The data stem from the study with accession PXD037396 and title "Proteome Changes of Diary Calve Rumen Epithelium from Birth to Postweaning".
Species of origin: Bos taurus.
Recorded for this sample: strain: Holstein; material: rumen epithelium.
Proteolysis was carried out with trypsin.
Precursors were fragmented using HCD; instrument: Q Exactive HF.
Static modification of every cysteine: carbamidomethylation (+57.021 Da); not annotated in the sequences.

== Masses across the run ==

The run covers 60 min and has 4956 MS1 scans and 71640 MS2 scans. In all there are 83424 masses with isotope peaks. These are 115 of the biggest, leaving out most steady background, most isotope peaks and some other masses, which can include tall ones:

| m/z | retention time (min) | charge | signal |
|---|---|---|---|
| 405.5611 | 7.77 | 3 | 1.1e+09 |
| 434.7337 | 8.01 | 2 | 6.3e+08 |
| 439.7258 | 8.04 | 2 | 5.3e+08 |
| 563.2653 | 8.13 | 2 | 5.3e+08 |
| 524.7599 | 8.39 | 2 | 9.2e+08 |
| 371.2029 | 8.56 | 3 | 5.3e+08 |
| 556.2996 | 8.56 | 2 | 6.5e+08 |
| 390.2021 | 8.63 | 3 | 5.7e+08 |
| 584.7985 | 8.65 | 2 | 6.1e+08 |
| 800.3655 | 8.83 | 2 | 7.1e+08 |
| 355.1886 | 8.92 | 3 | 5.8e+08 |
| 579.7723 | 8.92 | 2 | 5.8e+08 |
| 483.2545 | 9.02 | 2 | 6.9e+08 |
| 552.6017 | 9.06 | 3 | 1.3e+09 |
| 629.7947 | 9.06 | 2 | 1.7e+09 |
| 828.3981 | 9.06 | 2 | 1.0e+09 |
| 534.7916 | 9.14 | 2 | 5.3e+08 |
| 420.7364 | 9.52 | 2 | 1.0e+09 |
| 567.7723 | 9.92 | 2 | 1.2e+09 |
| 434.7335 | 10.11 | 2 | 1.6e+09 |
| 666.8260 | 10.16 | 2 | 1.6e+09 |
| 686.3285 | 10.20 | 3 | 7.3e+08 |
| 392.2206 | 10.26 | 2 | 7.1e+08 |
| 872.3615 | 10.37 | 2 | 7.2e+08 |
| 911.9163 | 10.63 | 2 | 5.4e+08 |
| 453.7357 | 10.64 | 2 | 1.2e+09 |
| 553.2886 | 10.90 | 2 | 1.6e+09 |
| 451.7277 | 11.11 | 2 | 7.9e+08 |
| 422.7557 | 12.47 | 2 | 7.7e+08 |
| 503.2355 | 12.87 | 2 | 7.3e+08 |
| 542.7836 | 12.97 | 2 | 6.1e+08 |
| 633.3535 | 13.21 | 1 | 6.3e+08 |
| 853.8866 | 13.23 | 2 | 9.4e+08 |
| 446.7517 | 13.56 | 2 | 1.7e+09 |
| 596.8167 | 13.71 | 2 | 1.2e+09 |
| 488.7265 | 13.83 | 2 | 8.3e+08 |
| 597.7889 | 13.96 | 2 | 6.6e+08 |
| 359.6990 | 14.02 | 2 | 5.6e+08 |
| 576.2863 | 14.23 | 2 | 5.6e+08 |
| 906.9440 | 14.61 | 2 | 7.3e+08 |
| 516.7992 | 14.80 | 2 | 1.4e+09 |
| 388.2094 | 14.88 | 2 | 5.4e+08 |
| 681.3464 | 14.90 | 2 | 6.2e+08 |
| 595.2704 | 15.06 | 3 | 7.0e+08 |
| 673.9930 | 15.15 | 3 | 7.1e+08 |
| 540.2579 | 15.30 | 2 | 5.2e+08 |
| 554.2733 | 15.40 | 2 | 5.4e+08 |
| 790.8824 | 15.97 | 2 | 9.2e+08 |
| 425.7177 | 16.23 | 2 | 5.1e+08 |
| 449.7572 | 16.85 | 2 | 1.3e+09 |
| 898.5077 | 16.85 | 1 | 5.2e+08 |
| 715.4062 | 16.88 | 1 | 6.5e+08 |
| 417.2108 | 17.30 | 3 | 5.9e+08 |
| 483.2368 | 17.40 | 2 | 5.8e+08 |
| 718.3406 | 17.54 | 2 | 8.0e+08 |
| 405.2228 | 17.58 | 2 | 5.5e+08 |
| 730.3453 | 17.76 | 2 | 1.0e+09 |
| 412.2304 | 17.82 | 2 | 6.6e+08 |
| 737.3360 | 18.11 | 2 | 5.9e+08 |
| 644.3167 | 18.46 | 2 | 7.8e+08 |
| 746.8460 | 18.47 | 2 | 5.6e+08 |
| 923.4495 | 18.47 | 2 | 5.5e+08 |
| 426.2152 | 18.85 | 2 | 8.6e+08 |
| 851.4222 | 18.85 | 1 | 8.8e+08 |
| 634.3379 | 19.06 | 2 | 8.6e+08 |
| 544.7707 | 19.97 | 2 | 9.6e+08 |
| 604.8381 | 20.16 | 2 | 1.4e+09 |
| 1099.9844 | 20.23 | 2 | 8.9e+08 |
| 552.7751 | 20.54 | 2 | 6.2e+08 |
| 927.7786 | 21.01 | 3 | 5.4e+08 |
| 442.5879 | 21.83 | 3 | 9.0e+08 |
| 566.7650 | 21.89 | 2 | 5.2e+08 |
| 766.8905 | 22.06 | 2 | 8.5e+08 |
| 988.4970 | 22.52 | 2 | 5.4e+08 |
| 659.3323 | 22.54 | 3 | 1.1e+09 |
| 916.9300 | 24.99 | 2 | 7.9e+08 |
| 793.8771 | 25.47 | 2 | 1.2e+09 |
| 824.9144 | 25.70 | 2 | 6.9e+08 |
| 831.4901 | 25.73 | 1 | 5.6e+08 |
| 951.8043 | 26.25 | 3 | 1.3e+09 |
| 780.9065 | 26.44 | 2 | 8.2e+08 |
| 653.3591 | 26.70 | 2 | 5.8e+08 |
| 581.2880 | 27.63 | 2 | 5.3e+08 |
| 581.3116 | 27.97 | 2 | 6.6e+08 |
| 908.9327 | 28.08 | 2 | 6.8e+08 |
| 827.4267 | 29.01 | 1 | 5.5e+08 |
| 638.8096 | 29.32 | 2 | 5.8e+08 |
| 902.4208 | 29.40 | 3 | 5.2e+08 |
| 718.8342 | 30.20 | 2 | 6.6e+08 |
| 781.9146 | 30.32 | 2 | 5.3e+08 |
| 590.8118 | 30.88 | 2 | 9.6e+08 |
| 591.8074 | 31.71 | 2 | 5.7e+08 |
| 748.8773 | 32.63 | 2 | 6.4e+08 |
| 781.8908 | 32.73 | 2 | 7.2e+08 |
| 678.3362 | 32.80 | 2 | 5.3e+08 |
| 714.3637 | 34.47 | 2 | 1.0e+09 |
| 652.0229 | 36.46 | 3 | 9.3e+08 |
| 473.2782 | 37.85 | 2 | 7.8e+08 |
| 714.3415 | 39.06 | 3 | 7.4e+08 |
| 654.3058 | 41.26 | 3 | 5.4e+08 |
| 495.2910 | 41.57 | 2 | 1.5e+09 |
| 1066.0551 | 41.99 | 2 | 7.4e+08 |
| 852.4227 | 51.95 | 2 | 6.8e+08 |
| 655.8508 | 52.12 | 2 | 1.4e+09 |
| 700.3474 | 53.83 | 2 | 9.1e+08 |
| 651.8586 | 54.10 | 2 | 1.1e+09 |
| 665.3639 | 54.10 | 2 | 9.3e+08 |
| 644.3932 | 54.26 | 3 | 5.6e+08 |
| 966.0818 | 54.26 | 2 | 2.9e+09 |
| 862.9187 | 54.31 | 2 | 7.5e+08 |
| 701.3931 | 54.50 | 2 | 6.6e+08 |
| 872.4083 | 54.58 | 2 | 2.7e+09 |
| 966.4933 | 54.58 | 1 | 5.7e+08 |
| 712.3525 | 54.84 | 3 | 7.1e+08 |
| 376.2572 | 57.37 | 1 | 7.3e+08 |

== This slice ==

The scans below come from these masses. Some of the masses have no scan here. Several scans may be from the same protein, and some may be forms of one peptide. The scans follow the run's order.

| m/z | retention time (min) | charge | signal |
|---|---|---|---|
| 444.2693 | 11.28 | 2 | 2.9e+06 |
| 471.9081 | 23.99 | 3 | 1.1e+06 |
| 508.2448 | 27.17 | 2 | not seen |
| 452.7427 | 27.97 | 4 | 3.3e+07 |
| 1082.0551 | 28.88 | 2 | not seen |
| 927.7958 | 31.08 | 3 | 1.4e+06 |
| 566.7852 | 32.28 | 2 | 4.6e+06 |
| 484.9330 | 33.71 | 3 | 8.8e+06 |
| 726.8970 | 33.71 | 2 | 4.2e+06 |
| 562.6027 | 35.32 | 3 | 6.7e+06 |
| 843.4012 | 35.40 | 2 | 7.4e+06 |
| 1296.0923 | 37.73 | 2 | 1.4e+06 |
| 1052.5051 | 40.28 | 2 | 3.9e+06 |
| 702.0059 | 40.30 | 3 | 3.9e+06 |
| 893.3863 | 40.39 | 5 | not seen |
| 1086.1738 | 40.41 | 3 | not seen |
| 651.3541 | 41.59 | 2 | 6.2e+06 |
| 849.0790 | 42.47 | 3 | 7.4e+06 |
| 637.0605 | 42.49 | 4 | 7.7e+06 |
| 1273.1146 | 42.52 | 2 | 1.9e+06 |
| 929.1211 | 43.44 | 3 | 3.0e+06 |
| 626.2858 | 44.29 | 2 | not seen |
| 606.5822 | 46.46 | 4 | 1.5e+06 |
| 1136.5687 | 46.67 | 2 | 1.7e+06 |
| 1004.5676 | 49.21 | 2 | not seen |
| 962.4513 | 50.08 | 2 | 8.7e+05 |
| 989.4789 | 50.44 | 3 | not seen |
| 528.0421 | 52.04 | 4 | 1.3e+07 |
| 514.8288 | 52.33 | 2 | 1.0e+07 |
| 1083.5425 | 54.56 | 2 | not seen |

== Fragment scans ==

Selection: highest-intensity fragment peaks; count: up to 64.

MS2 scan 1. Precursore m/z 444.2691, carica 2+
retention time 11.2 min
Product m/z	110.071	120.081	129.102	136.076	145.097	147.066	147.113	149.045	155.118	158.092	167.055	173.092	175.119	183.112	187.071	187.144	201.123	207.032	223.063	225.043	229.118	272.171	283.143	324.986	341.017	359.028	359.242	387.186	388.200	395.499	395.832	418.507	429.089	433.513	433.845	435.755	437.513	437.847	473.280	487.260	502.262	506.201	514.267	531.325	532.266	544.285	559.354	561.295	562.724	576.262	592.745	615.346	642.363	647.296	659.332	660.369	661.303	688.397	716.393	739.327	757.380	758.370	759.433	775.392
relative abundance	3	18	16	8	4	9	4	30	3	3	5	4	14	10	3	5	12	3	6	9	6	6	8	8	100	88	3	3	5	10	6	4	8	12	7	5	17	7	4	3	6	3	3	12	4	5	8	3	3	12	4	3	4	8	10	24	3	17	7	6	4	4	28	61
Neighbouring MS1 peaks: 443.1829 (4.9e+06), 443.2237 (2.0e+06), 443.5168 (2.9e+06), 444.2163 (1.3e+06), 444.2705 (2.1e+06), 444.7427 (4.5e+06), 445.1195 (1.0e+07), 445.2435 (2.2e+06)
Peak identities: [(158.09, "y1-NH3"), (175.12, "y1"), (183.11, "b2-NH3"), (359.24, "y3"), (435.76, "precursor-NH3++"), (559.35, "y5"), (688.40, "y6"), (759.43, "y7")]
Matches:
  KAESILAR (90%)
From: Craniofacial development protein 2 (CFDP2, O02751)

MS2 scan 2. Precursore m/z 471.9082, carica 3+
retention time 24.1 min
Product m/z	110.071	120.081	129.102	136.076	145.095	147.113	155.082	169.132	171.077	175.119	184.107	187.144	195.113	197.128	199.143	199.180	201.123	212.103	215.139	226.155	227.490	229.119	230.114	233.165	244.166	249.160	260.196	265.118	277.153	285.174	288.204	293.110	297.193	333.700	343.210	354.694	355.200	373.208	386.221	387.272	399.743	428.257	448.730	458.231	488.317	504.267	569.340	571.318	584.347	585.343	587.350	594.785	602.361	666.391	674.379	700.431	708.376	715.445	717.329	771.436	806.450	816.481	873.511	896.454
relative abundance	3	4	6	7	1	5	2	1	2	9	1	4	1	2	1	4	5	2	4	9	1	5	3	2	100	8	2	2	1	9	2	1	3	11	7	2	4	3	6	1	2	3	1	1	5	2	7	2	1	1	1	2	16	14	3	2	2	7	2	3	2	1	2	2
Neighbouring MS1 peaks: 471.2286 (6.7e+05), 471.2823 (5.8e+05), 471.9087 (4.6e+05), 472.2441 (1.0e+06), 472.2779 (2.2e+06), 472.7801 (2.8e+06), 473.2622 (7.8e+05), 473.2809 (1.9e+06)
Peak identities: nothing assigned
Matches: none found

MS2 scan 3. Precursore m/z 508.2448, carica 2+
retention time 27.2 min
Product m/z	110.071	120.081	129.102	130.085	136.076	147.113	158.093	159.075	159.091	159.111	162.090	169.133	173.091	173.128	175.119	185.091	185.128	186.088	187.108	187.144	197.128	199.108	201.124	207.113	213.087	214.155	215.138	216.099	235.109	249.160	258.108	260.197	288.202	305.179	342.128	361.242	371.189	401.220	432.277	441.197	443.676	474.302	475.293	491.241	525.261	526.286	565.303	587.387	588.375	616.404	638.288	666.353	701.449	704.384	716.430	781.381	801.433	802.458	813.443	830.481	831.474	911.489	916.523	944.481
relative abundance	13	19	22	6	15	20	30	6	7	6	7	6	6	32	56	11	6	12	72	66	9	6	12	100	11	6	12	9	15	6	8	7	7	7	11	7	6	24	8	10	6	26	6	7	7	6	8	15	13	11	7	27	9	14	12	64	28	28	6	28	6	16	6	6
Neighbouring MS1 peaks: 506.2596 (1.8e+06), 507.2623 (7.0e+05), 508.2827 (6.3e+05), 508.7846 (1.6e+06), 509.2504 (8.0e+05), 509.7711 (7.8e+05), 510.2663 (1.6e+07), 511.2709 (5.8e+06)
Peak identities: [(120.08, "immonium F"), (136.08, "immonium Y"), (158.09, "y1-NH3"), (175.12, "y1"), (207.11, "a2"), (235.11, "b2"), (565.30, "y4"), (666.35, "y5"), (781.38, "y6")]
Matches:
  SFDTNLYR (98%)
From: DNA replication licensing factor MCM4 (MCM4, A0AAA9S1P6)

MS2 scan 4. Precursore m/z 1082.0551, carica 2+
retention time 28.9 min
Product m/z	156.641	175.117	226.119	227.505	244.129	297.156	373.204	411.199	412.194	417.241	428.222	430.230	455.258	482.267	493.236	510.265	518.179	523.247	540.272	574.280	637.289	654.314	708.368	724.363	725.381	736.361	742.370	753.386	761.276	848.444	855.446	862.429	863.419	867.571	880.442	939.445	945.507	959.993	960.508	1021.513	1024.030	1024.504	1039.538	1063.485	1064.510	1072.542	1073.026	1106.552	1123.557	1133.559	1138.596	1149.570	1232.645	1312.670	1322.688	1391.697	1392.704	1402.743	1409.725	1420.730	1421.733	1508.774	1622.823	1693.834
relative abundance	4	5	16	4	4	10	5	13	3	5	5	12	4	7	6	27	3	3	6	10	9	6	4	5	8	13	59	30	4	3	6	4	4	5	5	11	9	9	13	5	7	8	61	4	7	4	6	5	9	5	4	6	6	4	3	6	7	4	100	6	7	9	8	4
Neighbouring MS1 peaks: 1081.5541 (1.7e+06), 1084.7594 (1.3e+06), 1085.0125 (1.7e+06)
Peak identities: [(226.12, "b2-H2O"), (244.13, "b2"), (297.16, "internal PQA"), (373.20, "y3"), (411.20, "internal PQAN"), (430.23, "y4"), (510.27, "internal PQANV"), (523.25, "b5-NH3"), (540.27, "b5"), (574.28, "y6"), (637.29, "b6-NH3"), (654.31, "b6"), (724.36, "y8-H2O"), (736.36, "b7-NH3"), (742.37, "y8"), (753.39, "b7"), (855.45, "y9"), (959.99, "y20++"), (1021.51, "y11-H2O"), (1024.03, "y21++"), (1024.50, "b10"), (1039.54, "y11"), (1072.54, "precursor-H2O++"), (1073.03, "precursor-NH3++"), (1106.55, "b11-NH3"), (1123.56, "b11"), (1138.60, "y12"), (1312.67, "y14"), (1391.70, "y15-H2O"), (1392.70, "y15-NH3"), (1402.74, "b14-H2O"), (1409.73, "y15"), (1420.73, "b14"), (1421.73, "b14 13C"), (1508.77, "y16"), (1622.82, "y17"), (1693.83, "y18")]
Matches:
  DKPQANVPSSVPSLPAGSGPEK selected as M+1 (99%)
From: Craniofacial development protein 2 (CFDP2, O02751)

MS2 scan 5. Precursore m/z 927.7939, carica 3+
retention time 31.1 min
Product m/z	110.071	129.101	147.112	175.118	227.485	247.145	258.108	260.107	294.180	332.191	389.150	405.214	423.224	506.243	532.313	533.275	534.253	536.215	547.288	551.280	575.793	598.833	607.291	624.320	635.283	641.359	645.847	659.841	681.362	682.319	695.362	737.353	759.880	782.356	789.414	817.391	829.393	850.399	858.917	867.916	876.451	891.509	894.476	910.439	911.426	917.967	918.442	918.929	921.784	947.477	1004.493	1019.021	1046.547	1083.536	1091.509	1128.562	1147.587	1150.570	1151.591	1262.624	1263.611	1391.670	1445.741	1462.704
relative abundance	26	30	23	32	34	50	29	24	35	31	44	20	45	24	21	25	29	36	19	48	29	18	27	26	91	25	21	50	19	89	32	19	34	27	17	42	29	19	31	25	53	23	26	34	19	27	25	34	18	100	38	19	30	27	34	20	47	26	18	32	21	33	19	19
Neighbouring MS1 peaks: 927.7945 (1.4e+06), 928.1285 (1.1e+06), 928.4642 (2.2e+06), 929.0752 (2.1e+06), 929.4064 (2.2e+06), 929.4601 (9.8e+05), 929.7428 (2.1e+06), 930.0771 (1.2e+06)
Peak identities: [(110.07, "immonium H"), (129.10, "y1-H2O"), (147.11, "y1"), (332.19, "y3"), (532.31, "y5"), (547.29, "b10++"), (575.79, "b11++"), (624.32, "b12++"), (641.36, "b6"), (659.84, "b13++"), (695.36, "b14++"), (759.88, "b15++"), (789.41, "y7"), (817.39, "b16++"), (858.92, "b17-H2O++"), (867.92, "b17++"), (876.45, "y8"), (891.51, "b8"), (921.78, "precursor-NH3+++"), (947.48, "y9"), (1046.55, "y10"), (1147.59, "y11"), (1150.57, "b11"), (1262.62, "y12"), (1391.67, "y13"), (1462.70, "y14")]
Matches:
  KGLQVDLHSDGPAAEDTVASEQSLGQK selected as M+1 (99%)
From: DNA replication licensing factor MCM4 (MCM4, A0AAA9S1P6)

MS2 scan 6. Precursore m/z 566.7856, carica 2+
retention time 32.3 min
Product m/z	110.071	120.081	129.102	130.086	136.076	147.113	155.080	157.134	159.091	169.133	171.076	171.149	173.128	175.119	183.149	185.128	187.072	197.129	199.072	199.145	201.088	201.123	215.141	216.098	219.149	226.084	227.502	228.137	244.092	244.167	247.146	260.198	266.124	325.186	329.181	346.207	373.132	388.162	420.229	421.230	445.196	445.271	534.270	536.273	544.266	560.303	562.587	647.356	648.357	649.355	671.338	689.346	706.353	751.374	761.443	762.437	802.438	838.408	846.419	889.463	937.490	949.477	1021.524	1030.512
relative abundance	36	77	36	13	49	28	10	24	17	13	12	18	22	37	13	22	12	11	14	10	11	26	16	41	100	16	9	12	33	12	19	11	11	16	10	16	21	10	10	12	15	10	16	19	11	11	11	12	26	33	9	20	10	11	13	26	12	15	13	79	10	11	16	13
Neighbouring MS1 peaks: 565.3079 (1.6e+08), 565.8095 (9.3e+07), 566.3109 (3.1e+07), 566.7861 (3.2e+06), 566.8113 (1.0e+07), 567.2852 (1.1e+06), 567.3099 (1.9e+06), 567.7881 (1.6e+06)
Peak identities: [(129.10, "y1-H2O"), (130.09, "y1-NH3"), (147.11, "y1"), (216.10, "a2"), (226.08, "b2-H2O"), (244.09, "b2"), (260.20, "y2"), (373.13, "b3"), (388.16, "internal LNC"), (420.23, "y3"), (534.27, "y4"), (647.36, "y5"), (889.46, "y7")]
Matches:
  NEEILNCLK (99%)
From: Glutathione peroxidase 1 (GPX1, P00435)

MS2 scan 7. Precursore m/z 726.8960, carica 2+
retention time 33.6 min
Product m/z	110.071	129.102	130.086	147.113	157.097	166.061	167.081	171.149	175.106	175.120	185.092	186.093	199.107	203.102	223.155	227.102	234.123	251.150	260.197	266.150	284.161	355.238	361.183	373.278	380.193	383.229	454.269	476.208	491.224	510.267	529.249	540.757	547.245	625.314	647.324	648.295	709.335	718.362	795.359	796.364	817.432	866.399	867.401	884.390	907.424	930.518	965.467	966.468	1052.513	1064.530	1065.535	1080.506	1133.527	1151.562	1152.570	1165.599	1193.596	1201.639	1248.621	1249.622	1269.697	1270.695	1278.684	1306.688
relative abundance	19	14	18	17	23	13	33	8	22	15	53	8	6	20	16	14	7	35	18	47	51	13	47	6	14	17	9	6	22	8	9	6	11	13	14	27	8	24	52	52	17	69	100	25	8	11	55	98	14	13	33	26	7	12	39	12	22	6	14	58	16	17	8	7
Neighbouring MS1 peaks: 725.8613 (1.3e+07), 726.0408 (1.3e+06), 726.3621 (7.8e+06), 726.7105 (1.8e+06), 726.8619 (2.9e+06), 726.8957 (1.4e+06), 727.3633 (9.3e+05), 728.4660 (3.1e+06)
Peak identities: [(129.10, "y1-H2O"), (130.09, "y1-NH3"), (147.11, "y1"), (260.20, "y2"), (373.28, "y3"), (491.22, "b8++"), (529.25, "b4"), (540.76, "b9++"), (884.39, "b7"), (1052.51, "a9"), (1080.51, "b9"), (1165.60, "a10"), (1193.60, "b10"), (1278.68, "a11"), (1306.69, "b11")]
Matches:
  AWRDPEEPVLLK (90%)
From: Aldo-keto reductase family 1 member A1 (AKR1A1, Q3ZCJ2)

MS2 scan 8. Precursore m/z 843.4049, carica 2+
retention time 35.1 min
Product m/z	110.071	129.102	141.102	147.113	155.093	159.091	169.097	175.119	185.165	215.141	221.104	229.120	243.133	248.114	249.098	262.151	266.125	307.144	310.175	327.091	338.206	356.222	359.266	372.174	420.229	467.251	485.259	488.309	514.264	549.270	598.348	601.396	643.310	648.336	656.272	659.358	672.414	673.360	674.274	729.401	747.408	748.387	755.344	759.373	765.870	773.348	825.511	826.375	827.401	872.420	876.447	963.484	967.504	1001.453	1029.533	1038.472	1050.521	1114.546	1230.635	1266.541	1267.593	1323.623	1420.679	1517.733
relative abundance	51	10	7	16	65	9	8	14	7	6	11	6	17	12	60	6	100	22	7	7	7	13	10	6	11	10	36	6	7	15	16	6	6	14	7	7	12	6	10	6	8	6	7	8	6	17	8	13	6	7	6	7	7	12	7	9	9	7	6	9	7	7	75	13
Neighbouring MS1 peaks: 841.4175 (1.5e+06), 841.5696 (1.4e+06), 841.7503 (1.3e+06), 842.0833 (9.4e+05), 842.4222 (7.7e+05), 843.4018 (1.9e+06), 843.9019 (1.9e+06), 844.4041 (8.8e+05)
Peak identities: [(110.07, "immonium H"), (129.10, "y1-H2O"), (147.11, "y1"), (159.09, "immonium W"), (215.14, "internal EL-CO"), (229.12, "internal EV"), (243.13, "internal EL"), (248.11, "b2-H2O"), (249.10, "b2-NH3"), (266.13, "b2"), (307.14, "y2"), (420.23, "y3"), (549.27, "y4"), (648.34, "y5"), (674.27, "internal PSWSSE"), (729.40, "y6-H2O"), (747.41, "y6"), (765.87, "y13-H2O++"), (876.45, "y7"), (963.48, "y8"), (1038.47, "b9"), (1050.52, "y9"), (1323.62, "y11"), (1420.68, "y12")]
Matches:
  HQPSWSSEVVELCK (99%)
From: Adenosine deaminase (ADA, P56658)

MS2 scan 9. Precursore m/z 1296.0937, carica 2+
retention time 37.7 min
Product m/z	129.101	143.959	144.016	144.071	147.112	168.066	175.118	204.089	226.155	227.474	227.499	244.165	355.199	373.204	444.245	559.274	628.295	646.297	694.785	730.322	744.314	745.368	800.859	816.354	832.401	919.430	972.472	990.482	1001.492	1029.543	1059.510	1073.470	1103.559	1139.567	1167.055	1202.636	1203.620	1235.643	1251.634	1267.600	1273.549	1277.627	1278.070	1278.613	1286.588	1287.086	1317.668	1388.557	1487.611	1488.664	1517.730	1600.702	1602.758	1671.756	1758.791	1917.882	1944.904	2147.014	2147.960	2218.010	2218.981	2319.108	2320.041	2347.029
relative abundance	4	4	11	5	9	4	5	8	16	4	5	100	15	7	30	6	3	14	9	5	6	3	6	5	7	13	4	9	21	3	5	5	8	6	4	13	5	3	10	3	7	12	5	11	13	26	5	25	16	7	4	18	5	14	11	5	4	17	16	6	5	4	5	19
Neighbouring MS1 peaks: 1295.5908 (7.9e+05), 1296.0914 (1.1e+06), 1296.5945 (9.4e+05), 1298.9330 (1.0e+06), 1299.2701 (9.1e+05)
Peak identities: [(129.10, "y1-H2O"), (147.11, "y1"), (226.16, "y2-H2O"), (244.17, "y2"), (355.20, "y3-H2O"), (373.20, "y3"), (444.25, "y4"), (559.27, "y5"), (628.30, "y6-H2O"), (646.30, "y6"), (694.79, "b13++"), (744.31, "b14++"), (745.37, "y7"), (800.86, "b15++"), (816.35, "b8"), (832.40, "y8"), (919.43, "y9"), (972.47, "y10-H2O"), (990.48, "y10"), (1001.49, "y19++"), (1073.47, "b10"), (1103.56, "y11"), (1167.06, "y22++"), (1202.64, "y12"), (1273.55, "b12"), (1286.59, "precursor-H2O++"), (1287.09, "precursor-NH3++"), (1317.67, "y13"), (1388.56, "b13"), (1487.61, "b14"), (1517.73, "y15"), (1600.70, "b15"), (1671.76, "b16"), (1758.79, "b17"), (1944.90, "b19"), (2218.01, "b22"), (2347.03, "b23")]
Matches:
  GAESEDARQEEADVLASSVSDAEPK selected as M+1 (99%)
From: Craniofacial development protein 2 (CFDP2, O02751)

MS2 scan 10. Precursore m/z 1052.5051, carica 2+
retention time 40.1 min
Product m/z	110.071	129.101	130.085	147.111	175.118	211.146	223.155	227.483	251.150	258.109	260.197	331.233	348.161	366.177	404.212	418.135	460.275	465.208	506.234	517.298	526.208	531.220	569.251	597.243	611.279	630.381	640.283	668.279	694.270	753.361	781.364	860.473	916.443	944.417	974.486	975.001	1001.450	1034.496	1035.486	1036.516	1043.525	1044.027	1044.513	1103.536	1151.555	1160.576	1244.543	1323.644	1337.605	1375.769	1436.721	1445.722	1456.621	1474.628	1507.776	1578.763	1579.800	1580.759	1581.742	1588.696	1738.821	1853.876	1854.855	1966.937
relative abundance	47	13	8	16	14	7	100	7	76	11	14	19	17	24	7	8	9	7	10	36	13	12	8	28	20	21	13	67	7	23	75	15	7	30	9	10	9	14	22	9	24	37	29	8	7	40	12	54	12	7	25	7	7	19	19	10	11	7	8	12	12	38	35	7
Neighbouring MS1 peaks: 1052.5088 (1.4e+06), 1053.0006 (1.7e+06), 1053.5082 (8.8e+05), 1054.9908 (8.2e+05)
Peak identities: [(110.07, "immonium H"), (129.10, "y1-H2O"), (130.09, "y1-NH3"), (147.11, "y1"), (223.16, "a2"), (251.15, "b2"), (258.11, "internal GEA"), (260.20, "y2"), (331.23, "y3"), (348.16, "b3-H2O"), (366.18, "b3"), (460.28, "y4"), (517.30, "y5"), (526.21, "b4"), (569.25, "a5"), (597.24, "b5"), (630.38, "y6"), (640.28, "a6"), (668.28, "b6"), (781.36, "b7"), (860.47, "y8"), (944.42, "b8"), (1001.45, "b9"), (1160.58, "y11"), (1244.54, "b11"), (1323.64, "y12"), (1436.72, "y13"), (1456.62, "b13-H2O"), (1474.63, "b13"), (1507.78, "y14"), (1738.82, "y16"), (1853.88, "y17"), (1966.94, "y18")]
Matches:
  HIDCAAIYGNETEIGEALK (99%)
From: Aldo-keto reductase family 1 member A1 (AKR1A1, Q3ZCJ2)

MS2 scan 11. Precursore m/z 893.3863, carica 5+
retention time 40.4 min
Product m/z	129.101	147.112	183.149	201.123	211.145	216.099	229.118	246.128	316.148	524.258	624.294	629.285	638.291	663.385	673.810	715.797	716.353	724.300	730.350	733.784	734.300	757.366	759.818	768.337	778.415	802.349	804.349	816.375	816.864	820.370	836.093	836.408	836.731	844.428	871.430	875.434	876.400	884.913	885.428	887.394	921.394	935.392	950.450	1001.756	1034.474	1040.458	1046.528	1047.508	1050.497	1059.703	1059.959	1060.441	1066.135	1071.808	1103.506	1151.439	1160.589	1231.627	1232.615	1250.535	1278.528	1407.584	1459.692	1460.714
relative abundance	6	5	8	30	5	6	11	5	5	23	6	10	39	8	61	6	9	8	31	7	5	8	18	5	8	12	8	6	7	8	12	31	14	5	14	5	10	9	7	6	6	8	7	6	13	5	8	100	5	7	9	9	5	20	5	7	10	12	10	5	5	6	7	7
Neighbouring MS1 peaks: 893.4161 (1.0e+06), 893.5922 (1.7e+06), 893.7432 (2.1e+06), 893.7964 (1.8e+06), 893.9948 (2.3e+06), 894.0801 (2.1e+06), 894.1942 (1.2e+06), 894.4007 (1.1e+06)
Peak identities: [(129.10, "y1-H2O"), (147.11, "y1"), (201.12, "a2"), (229.12, "b2"), (316.15, "b3"), (759.82, "y13-NH3++"), (768.34, "y13++"), (802.35, "y7-H2O"), (820.37, "y7"), (876.40, "b8"), (935.39, "y8"), (1001.76, "y26+++"), (1034.47, "y9"), (1071.81, "y28+++"), (1151.44, "b10"), (1250.54, "b11"), (1278.53, "y11"), (1407.58, "y12")]
Matches:
  DISTSKDEDCVPLGGECHEDDINELVKEDEVDGEEETQK (90%)
From: Craniofacial development protein 2 (CFDP2, O02751)

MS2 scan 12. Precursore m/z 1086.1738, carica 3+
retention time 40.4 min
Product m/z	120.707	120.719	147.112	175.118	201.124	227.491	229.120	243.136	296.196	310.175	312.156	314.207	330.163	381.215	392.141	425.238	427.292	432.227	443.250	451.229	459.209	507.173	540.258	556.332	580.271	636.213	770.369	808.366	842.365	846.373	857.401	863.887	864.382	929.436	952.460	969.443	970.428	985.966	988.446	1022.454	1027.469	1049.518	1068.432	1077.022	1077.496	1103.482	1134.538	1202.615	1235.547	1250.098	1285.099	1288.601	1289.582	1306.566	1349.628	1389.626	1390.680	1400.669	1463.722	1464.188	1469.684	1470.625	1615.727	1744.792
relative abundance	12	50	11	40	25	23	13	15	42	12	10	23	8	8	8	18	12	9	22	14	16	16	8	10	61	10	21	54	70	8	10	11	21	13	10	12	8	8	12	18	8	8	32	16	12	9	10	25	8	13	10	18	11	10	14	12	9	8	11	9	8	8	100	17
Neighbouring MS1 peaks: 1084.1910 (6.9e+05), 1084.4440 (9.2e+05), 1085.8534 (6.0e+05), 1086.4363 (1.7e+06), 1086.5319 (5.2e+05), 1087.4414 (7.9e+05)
Peak identities: [(147.11, "y1"), (312.16, "b3-H2O"), (330.16, "b3"), (459.21, "b4"), (540.26, "b5-H2O"), (970.43, "b9-H2O"), (988.45, "b9"), (1027.47, "b18++"), (1134.54, "y20++"), (1202.62, "y11"), (1285.10, "y23++"), (1349.63, "y24++")]
Matches:
  ETVEVEATEGNEEKLEHEPAVAVCEELSK selected as M+1 (90%)
From: A-kinase anchoring protein 12 (AKAP12, A0A3Q1MSB2)

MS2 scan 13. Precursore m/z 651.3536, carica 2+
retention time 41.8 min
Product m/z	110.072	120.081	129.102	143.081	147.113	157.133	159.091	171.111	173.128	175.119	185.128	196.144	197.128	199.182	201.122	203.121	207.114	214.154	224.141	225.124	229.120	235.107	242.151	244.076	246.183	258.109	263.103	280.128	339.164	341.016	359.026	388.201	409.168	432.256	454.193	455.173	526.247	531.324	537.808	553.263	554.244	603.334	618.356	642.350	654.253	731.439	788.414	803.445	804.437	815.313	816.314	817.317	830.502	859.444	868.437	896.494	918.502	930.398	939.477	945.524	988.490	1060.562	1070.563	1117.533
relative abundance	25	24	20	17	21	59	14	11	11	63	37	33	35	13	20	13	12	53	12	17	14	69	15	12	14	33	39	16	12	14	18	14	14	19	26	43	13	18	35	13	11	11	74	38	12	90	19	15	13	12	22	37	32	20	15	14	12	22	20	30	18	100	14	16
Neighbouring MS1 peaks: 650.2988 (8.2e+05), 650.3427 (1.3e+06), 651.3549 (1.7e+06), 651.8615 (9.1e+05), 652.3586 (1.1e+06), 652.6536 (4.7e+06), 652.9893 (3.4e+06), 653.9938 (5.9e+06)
Peak identities: [(171.11, "internal VA"), (173.13, "internal LS-CO"), (175.12, "y1"), (201.12, "internal LS"), (214.15, "a2"), (224.14, "b2-H2O"), (225.12, "b2-NH3"), (229.12, "internal ID"), (242.15, "b2"), (339.16, "b3-H2O"), (432.26, "y4"), (454.19, "b4-H2O"), (455.17, "b4-NH3"), (531.32, "y5"), (553.26, "b5-H2O"), (554.24, "b5-NH3"), (618.36, "y6"), (642.35, "precursor-H2O++"), (731.44, "y7"), (830.50, "y8"), (1060.56, "y10")]
Matches:
  QIDDVLSVASVR (99%)
From: Aldo-keto reductase family 1 member A1 (AKR1A1, Q3ZCJ2)

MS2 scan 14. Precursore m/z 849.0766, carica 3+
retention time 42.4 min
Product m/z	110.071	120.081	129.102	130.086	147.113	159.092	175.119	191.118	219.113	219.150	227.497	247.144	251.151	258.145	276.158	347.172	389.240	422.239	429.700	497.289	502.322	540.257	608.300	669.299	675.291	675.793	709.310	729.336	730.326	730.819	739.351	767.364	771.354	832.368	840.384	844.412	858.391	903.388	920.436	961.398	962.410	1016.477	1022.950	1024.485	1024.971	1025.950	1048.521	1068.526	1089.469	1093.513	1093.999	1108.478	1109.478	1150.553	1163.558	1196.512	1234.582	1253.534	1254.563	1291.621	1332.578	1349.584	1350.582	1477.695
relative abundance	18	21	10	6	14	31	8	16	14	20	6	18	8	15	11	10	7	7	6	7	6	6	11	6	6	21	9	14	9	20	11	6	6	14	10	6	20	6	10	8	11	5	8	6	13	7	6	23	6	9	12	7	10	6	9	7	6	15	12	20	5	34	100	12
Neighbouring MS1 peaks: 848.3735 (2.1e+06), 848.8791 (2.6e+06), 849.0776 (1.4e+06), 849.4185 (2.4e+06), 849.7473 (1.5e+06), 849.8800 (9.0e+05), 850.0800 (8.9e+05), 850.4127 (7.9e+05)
Peak identities: [(110.07, "immonium H"), (120.08, "immonium F"), (129.10, "y1-H2O"), (130.09, "y1-NH3"), (147.11, "y1"), (159.09, "immonium W"), (219.15, "a2"), (247.14, "b2"), (251.15, "internal IH"), (258.15, "y2-H2O"), (276.16, "y2"), (389.24, "y3"), (429.70, "b7++"), (497.29, "b4"), (502.32, "y4"), (729.34, "y18+++"), (739.35, "y12++"), (771.35, "b6"), (840.38, "b7-H2O"), (844.41, "y14++"), (858.39, "b7"), (920.44, "y7"), (1016.48, "y17-NH3++"), (1024.97, "y17++"), (1048.52, "y8"), (1068.53, "b9"), (1093.51, "y18++"), (1163.56, "y9"), (1234.58, "y10"), (1291.62, "y11"), (1477.70, "y12")]
Matches:
  FVIHCNSPIWGADKCEELLEK (99%)
From: Core histone macro-H2A (MACROH2A1, A0AAA9TLZ5)
Likely also present: FAQPGSFEYEYAMR [z=2] - y1 175.12, b2 219.11, b3 347.17, y4 540.26, y5 669.30, y6 832.37, y8 1108.48, y11 1349.58

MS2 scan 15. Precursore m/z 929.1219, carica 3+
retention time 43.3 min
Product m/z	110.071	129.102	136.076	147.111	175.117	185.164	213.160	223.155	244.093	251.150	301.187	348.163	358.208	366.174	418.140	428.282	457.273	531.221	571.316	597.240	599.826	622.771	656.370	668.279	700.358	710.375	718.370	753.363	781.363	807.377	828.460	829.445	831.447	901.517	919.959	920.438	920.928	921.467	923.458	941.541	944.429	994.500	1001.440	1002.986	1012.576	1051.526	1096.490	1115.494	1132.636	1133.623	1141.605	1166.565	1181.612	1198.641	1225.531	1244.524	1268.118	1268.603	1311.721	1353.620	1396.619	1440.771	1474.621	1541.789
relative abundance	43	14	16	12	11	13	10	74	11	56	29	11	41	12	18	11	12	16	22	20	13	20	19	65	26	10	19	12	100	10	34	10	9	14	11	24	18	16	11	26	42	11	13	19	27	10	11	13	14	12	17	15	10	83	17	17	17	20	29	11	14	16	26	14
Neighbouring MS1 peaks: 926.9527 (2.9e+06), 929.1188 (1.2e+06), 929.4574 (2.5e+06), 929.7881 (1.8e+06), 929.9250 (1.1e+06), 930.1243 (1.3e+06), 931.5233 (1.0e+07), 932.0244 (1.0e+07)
Compared with scan 10, the neutral mass is about 681.35 Da heavier. Shared peaks include that scan's b5, b6, b7, b8, b9, b11, b13 and y1. Moved by the same mass: that scan's y2 to 941.54 (y9 here), y3 to 1012.58 (y10 here), y4 to 1141.61 (y11 here), y5 to 1198.64 (y12 here), y6 to 1311.72 (y13 here).
Peak identities: [(110.07, "immonium H"), (129.10, "y1-H2O"), (136.08, "immonium Y"), (147.11, "y1"), (223.16, "a2"), (244.09, "internal NE"), (251.15, "b2"), (301.19, "y3"), (348.16, "b3-H2O"), (358.21, "y4"), (366.17, "b3"), (418.14, "internal DCAA"), (457.27, "y5"), (571.32, "y6"), (597.24, "b5"), (599.83, "y12++"), (622.77, "b11++"), (656.37, "y13++"), (668.28, "b6"), (700.36, "y7"), (781.36, "b7"), (828.46, "y8"), (921.47, "y18++"), (923.46, "precursor-NH3+++"), (941.54, "y9"), (944.43, "b8"), (994.50, "y19-NH3++"), (1001.44, "b9"), (1002.99, "y19++"), (1012.58, "y10"), (1115.49, "b10"), (1141.61, "y11"), (1181.61, "y12-NH3"), (1198.64, "y12"), (1244.52, "b11"), (1268.12, "y24++"), (1311.72, "y13"), (1440.77, "y14"), (1474.62, "b13"), (1541.79, "y15")]
Matches:
  HIDCAAIYGNETEIGEALKENVGPGK (99%)
From: Aldo-keto reductase family 1 member A1 (AKR1A1, Q3ZCJ2)

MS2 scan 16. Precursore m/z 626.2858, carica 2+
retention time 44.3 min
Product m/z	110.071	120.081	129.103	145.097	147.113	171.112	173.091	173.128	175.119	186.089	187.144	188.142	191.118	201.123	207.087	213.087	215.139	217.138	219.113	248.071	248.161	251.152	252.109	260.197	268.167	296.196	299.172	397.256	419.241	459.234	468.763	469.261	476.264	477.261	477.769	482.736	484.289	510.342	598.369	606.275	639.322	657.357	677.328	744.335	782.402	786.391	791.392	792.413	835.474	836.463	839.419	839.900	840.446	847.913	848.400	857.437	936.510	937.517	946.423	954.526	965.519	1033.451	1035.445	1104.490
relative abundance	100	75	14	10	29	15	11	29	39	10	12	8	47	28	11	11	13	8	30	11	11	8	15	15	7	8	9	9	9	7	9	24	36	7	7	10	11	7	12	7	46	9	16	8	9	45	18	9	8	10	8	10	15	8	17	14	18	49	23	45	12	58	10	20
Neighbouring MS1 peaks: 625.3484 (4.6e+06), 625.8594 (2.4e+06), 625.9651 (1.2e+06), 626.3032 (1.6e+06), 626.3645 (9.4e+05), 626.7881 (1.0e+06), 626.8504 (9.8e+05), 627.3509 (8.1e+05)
Peak identities: [(120.08, "immonium F"), (175.12, "y1"), (191.12, "a2"), (219.11, "b2"), (419.24, "y3"), (459.23, "y4-NH3"), (476.26, "y4"), (639.32, "y5"), (786.39, "y6"), (946.42, "y7"), (1033.45, "y8"), (1104.49, "y9")]
Matches:
  FASCFYGPFR (99%)
From: Delta-aminolevulinic acid dehydratase (ALAD, Q58DK5)

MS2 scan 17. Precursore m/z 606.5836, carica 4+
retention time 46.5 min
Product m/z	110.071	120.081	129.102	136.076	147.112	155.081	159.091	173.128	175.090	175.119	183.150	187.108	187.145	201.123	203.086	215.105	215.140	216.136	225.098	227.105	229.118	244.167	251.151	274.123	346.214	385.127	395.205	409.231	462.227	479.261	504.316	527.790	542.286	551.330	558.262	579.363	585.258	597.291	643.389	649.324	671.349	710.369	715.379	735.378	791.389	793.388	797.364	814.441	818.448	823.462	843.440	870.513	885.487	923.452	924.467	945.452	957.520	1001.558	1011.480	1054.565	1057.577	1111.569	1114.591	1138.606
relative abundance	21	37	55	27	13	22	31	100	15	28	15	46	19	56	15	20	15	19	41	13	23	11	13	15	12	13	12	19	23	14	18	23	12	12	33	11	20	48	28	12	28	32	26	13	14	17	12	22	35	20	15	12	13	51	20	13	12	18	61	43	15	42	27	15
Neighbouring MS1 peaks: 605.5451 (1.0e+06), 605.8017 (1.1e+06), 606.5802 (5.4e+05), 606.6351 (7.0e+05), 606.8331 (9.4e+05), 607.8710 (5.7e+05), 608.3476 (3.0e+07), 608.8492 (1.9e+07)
Peak identities: [(110.07, "immonium H"), (136.08, "immonium Y"), (175.12, "y1"), (201.12, "a2"), (229.12, "b2"), (395.21, "y3"), (479.26, "b4"), (558.26, "y4"), (671.35, "y5"), (715.38, "b6"), (885.49, "y7"), (1111.57, "y9")]
Matches:
  VELHVHLDGAIKPETILYYGR (90%)
From: Adenosine deaminase (ADA, P56658)

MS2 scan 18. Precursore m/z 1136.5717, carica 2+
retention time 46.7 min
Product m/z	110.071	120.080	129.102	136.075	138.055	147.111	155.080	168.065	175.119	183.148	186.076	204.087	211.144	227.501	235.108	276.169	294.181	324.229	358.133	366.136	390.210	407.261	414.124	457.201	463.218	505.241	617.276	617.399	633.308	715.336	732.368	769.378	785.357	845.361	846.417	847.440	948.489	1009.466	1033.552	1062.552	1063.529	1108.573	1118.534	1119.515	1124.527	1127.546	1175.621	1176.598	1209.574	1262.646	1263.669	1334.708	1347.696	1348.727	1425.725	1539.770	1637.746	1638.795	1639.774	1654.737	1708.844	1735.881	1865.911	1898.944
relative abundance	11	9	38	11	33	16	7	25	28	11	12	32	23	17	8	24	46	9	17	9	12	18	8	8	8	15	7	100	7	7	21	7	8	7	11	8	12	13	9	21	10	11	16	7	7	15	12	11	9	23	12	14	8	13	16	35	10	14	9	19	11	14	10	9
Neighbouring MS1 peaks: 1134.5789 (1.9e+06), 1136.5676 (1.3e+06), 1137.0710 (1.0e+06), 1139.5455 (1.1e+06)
Peak identities: [(120.08, "immonium F"), (129.10, "y1-H2O"), (136.08, "immonium Y"), (147.11, "y1"), (183.15, "internal PL-CO"), (211.14, "internal PL"), (276.17, "b2"), (294.18, "y2"), (358.13, "internal NDQ"), (390.21, "b3"), (407.26, "y3"), (457.20, "internal NDQV"), (505.24, "b4"), (617.40, "y5"), (633.31, "b5"), (715.34, "b6-NH3"), (732.37, "b6"), (846.42, "b7"), (847.44, "y7"), (948.49, "y8"), (1009.47, "b8"), (1062.55, "y9"), (1127.55, "precursor-NH3++"), (1175.62, "y10"), (1209.57, "b10"), (1262.65, "y11"), (1425.73, "y12"), (1539.77, "y13"), (1654.74, "b14")]
Matches:
  FKNDQVNYSLNTDDPLIFK selected as M+1 (99%)
From: Adenosine deaminase (ADA, P56658)

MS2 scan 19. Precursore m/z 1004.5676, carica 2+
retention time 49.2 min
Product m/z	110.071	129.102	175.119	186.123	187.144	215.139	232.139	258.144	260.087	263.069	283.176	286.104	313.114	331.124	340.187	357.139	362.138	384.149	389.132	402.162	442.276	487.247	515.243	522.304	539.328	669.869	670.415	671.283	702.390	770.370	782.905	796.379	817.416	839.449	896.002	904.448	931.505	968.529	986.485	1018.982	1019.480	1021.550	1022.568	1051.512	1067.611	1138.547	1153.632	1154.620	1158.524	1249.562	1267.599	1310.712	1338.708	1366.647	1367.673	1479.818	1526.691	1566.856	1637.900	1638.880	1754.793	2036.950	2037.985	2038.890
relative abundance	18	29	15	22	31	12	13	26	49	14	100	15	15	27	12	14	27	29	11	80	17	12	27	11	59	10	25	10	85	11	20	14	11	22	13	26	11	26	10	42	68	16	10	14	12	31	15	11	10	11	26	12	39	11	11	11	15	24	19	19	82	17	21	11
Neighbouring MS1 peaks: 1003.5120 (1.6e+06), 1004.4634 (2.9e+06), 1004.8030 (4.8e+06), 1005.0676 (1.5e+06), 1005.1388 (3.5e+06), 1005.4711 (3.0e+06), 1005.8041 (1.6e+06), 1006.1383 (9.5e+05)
Peak identities: nothing assigned
Matches: not identified

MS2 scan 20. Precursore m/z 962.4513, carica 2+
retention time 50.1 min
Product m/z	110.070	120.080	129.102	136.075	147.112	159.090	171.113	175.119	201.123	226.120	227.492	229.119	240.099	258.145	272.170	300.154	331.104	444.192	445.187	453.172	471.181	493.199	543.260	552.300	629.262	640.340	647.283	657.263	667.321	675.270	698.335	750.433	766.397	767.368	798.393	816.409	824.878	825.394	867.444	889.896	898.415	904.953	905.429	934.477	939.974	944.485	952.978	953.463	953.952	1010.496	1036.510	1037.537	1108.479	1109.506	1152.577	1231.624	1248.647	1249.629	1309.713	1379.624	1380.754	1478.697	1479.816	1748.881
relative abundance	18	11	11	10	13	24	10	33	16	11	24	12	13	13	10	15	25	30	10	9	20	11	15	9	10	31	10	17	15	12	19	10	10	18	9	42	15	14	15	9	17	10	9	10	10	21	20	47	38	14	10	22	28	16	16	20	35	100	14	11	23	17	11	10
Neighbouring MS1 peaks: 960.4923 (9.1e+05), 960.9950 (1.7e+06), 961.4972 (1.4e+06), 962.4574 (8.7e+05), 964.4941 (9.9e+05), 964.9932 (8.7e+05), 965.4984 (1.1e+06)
Peak identities: [(129.10, "y1-H2O"), (136.08, "immonium Y"), (147.11, "y1"), (159.09, "immonium W"), (258.15, "y2-H2O"), (471.18, "b6-H2O"), (552.30, "y4"), (657.26, "b7-H2O"), (667.32, "y5"), (675.27, "b7"), (766.40, "y6"), (867.44, "y7"), (953.95, "precursor-NH3++"), (1037.54, "y9"), (1152.58, "y10"), (1231.62, "y11-H2O"), (1249.63, "y11")]
Matches:
  ETGSGGWPN[+0.9840]GLTVDYLEK (90%)
From: Prolow-density lipoprotein receptor-related protein 1 (LRP1, E1BGJ0)

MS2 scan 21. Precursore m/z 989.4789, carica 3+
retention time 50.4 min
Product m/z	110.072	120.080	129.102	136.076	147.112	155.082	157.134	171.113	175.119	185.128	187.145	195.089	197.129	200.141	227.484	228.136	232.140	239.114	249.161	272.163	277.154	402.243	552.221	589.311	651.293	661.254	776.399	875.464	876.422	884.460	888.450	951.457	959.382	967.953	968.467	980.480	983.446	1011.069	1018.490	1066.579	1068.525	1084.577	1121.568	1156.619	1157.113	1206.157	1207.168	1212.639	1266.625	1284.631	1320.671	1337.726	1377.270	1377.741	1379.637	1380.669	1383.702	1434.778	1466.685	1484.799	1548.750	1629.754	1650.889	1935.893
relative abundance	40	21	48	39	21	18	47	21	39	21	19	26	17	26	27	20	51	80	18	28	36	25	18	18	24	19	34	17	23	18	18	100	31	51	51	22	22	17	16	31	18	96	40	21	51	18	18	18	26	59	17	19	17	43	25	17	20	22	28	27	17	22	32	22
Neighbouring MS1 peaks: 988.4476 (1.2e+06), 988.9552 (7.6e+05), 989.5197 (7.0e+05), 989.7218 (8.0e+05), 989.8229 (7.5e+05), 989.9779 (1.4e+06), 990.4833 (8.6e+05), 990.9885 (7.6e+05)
Peak identities: [(110.07, "immonium H"), (129.10, "y1-H2O"), (136.08, "immonium Y"), (147.11, "y1"), (171.11, "b2"), (200.14, "y2-H2O"), (272.16, "b3"), (776.40, "y7"), (875.46, "y8"), (1018.49, "y20++"), (1266.63, "y25++"), (1320.67, "b13-NH3"), (1337.73, "b13"), (1379.64, "y14"), (1466.69, "y15"), (1629.75, "y16")]
Matches:
  IGTYTGPLQHGIVYSGGSSDTVCDLLGAK (90%)
From: Cytosolic purine 5'-nucleotidase (NT5C2, O46411)

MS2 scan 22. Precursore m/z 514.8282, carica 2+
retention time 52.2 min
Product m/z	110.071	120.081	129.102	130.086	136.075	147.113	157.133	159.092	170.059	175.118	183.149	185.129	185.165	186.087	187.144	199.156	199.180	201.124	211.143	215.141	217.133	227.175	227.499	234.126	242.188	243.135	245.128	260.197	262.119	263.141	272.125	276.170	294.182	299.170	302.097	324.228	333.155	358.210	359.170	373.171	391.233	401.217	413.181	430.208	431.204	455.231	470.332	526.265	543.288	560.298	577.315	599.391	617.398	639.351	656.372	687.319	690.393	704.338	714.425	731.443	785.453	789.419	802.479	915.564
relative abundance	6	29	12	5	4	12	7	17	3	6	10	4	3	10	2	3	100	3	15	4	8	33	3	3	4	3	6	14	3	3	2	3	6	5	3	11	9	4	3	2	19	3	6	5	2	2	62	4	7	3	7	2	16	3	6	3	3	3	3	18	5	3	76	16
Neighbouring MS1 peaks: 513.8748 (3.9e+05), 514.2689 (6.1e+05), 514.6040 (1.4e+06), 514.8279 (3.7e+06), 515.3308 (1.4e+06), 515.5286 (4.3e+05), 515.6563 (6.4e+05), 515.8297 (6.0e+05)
Peak identities: [(120.08, "immonium F"), (129.10, "y1-H2O"), (130.09, "y1-NH3"), (147.11, "y1"), (157.13, "internal LA-CO"), (183.15, "internal PL-CO"), (185.13, "internal LA"), (186.09, "internal AN"), (199.18, "a2"), (211.14, "internal PL"), (217.13, "internal FP-CO"), (227.18, "b2"), (245.13, "internal FP"), (260.20, "y2"), (262.12, "internal NF"), (299.17, "internal LAN"), (324.23, "internal PLL"), (333.16, "internal ANF"), (358.21, "internal FPL"), (359.17, "internal NFP"), (430.21, "internal ANFP"), (470.33, "y4"), (617.40, "y5"), (639.35, "b6-NH3"), (656.37, "b6"), (731.44, "y6"), (785.45, "y7-NH3"), (802.48, "y7"), (915.56, "y8")]
Matches:
  LLANFPLLK (99%)
From: Glutathione S-transferase A1 (GSTA1, Q28035) (or a close relative)

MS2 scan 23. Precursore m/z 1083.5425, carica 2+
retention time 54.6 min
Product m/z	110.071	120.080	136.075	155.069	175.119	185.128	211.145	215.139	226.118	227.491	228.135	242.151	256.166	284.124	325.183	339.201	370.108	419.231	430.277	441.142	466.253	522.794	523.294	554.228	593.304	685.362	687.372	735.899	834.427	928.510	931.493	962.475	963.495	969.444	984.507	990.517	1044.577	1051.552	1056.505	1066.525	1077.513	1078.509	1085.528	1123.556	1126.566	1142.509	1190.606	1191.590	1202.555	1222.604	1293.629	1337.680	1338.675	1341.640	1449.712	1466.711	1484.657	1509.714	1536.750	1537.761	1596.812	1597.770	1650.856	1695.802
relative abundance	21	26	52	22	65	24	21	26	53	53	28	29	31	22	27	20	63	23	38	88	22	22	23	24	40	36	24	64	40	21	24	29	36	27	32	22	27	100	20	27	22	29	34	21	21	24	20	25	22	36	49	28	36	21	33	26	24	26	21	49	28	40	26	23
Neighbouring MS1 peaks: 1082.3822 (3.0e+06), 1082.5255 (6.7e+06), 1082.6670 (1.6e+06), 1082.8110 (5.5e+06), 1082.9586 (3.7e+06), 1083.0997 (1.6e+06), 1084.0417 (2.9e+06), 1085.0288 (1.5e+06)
Peak identities: [(120.08, "immonium F"), (175.12, "y1"), (228.14, "b2"), (834.43, "y7"), (962.48, "y8"), (1077.51, "y9"), (1078.51, "y9 13C"), (1190.61, "y10"), (1337.68, "y11"), (1338.68, "y11 13C"), (1536.75, "y13")]
Matches:
  INASMLAQFIDQPVCFVGR (90%)
From: Replication protein A 14 kDa subunit (RPA3, Q3SZ11)
Likely also present: IQDHVPQLLLLLTAGQSEDSYLQAANALAR [z=3] - b2 242.15, y4 430.28, b5 593.30, b8 931.49, b9 1044.58

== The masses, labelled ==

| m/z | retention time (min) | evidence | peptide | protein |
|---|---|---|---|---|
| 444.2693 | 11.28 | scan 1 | KAESILAR | CFDP2 |
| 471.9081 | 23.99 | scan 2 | unassigned | - |
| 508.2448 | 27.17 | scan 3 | SFDTNLYR | MCM4 |
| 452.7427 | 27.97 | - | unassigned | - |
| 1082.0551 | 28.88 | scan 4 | DKPQANVPSSVPSLPAGSGPEK selected as M+1 | CFDP2 |
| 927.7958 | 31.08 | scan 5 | KGLQVDLHSDGPAAEDTVASEQSLGQK selected as M+1 | MCM4 |
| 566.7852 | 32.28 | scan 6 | NEEILNCLK | GPX1 |
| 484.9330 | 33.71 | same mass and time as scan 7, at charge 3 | AWRDPEEPVLLK | AKR1A1 |
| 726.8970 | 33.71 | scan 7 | AWRDPEEPVLLK | AKR1A1 |
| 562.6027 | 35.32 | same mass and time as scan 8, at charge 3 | HQPSWSSEVVELCK | ADA |
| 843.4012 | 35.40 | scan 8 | HQPSWSSEVVELCK | ADA |
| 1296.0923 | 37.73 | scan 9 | GAESEDARQEEADVLASSVSDAEPK selected as M+1 | CFDP2 |
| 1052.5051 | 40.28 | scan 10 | HIDCAAIYGNETEIGEALK | AKR1A1 |
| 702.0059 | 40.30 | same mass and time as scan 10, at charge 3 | HIDCAAIYGNETEIGEALK | AKR1A1 |
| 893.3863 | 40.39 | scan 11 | DISTSKDEDCVPLGGECHEDDINELVKEDEVDGEEETQK | CFDP2 |
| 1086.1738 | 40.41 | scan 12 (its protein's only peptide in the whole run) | ETVEVEATEGNEEKLEHEPAVAVCEELSK selected as M+1 | AKAP12 (rests on one peptide) |
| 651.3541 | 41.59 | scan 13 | QIDDVLSVASVR | AKR1A1 |
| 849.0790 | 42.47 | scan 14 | FVIHCNSPIWGADKCEELLEK | MACROH2A1 |
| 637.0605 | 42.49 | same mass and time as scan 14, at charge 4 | FVIHCNSPIWGADKCEELLEK | MACROH2A1 |
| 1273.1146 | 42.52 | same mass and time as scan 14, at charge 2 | FVIHCNSPIWGADKCEELLEK | MACROH2A1 |
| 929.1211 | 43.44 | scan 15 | HIDCAAIYGNETEIGEALKENVGPGK | AKR1A1 |
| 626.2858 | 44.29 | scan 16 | FASCFYGPFR | ALAD |
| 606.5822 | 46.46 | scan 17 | VELHVHLDGAIKPETILYYGR | ADA |
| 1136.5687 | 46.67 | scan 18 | FKNDQVNYSLNTDDPLIFK selected as M+1 | ADA |
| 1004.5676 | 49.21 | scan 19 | unassigned | - |
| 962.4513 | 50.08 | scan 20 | ETGSGGWPN[+0.9840]GLTVDYLEK | LRP1 |
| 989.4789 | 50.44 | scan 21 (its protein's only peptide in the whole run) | IGTYTGPLQHGIVYSGGSSDTVCDLLGAK | NT5C2 (rests on one peptide) |
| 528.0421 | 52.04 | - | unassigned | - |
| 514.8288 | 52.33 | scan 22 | LLANFPLLK | GSTA1 (or a close relative) |
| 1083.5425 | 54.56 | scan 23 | INASMLAQFIDQPVCFVGR | RPA3 |

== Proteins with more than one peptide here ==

- Scans 1, 4, 9 and 11: 4 peptides of Craniofacial development protein 2 (CFDP2, O02751). These scans cover residues 8-46, 53-60, 98-122 and 560-581 of its 592 residues.
- Scans 3 and 5: 2 peptides of DNA replication licensing factor MCM4 (MCM4, A0AAA9S1P6). These scans cover residues 145-171 and 239-246 of its 885 residues.
- Scans 7, 10, 13 and 15: 4 peptides of Aldo-keto reductase family 1 member A1 (AKR1A1, Q3ZCJ2). These scans cover residues 43-68, 168-179 and 219-230 of its 325 residues.
- Scans 8, 17 and 18: 3 peptides of Adenosine deaminase (ADA, P56658). These scans cover residues 12-32, 157-170 and 283-301 of its 363 residues.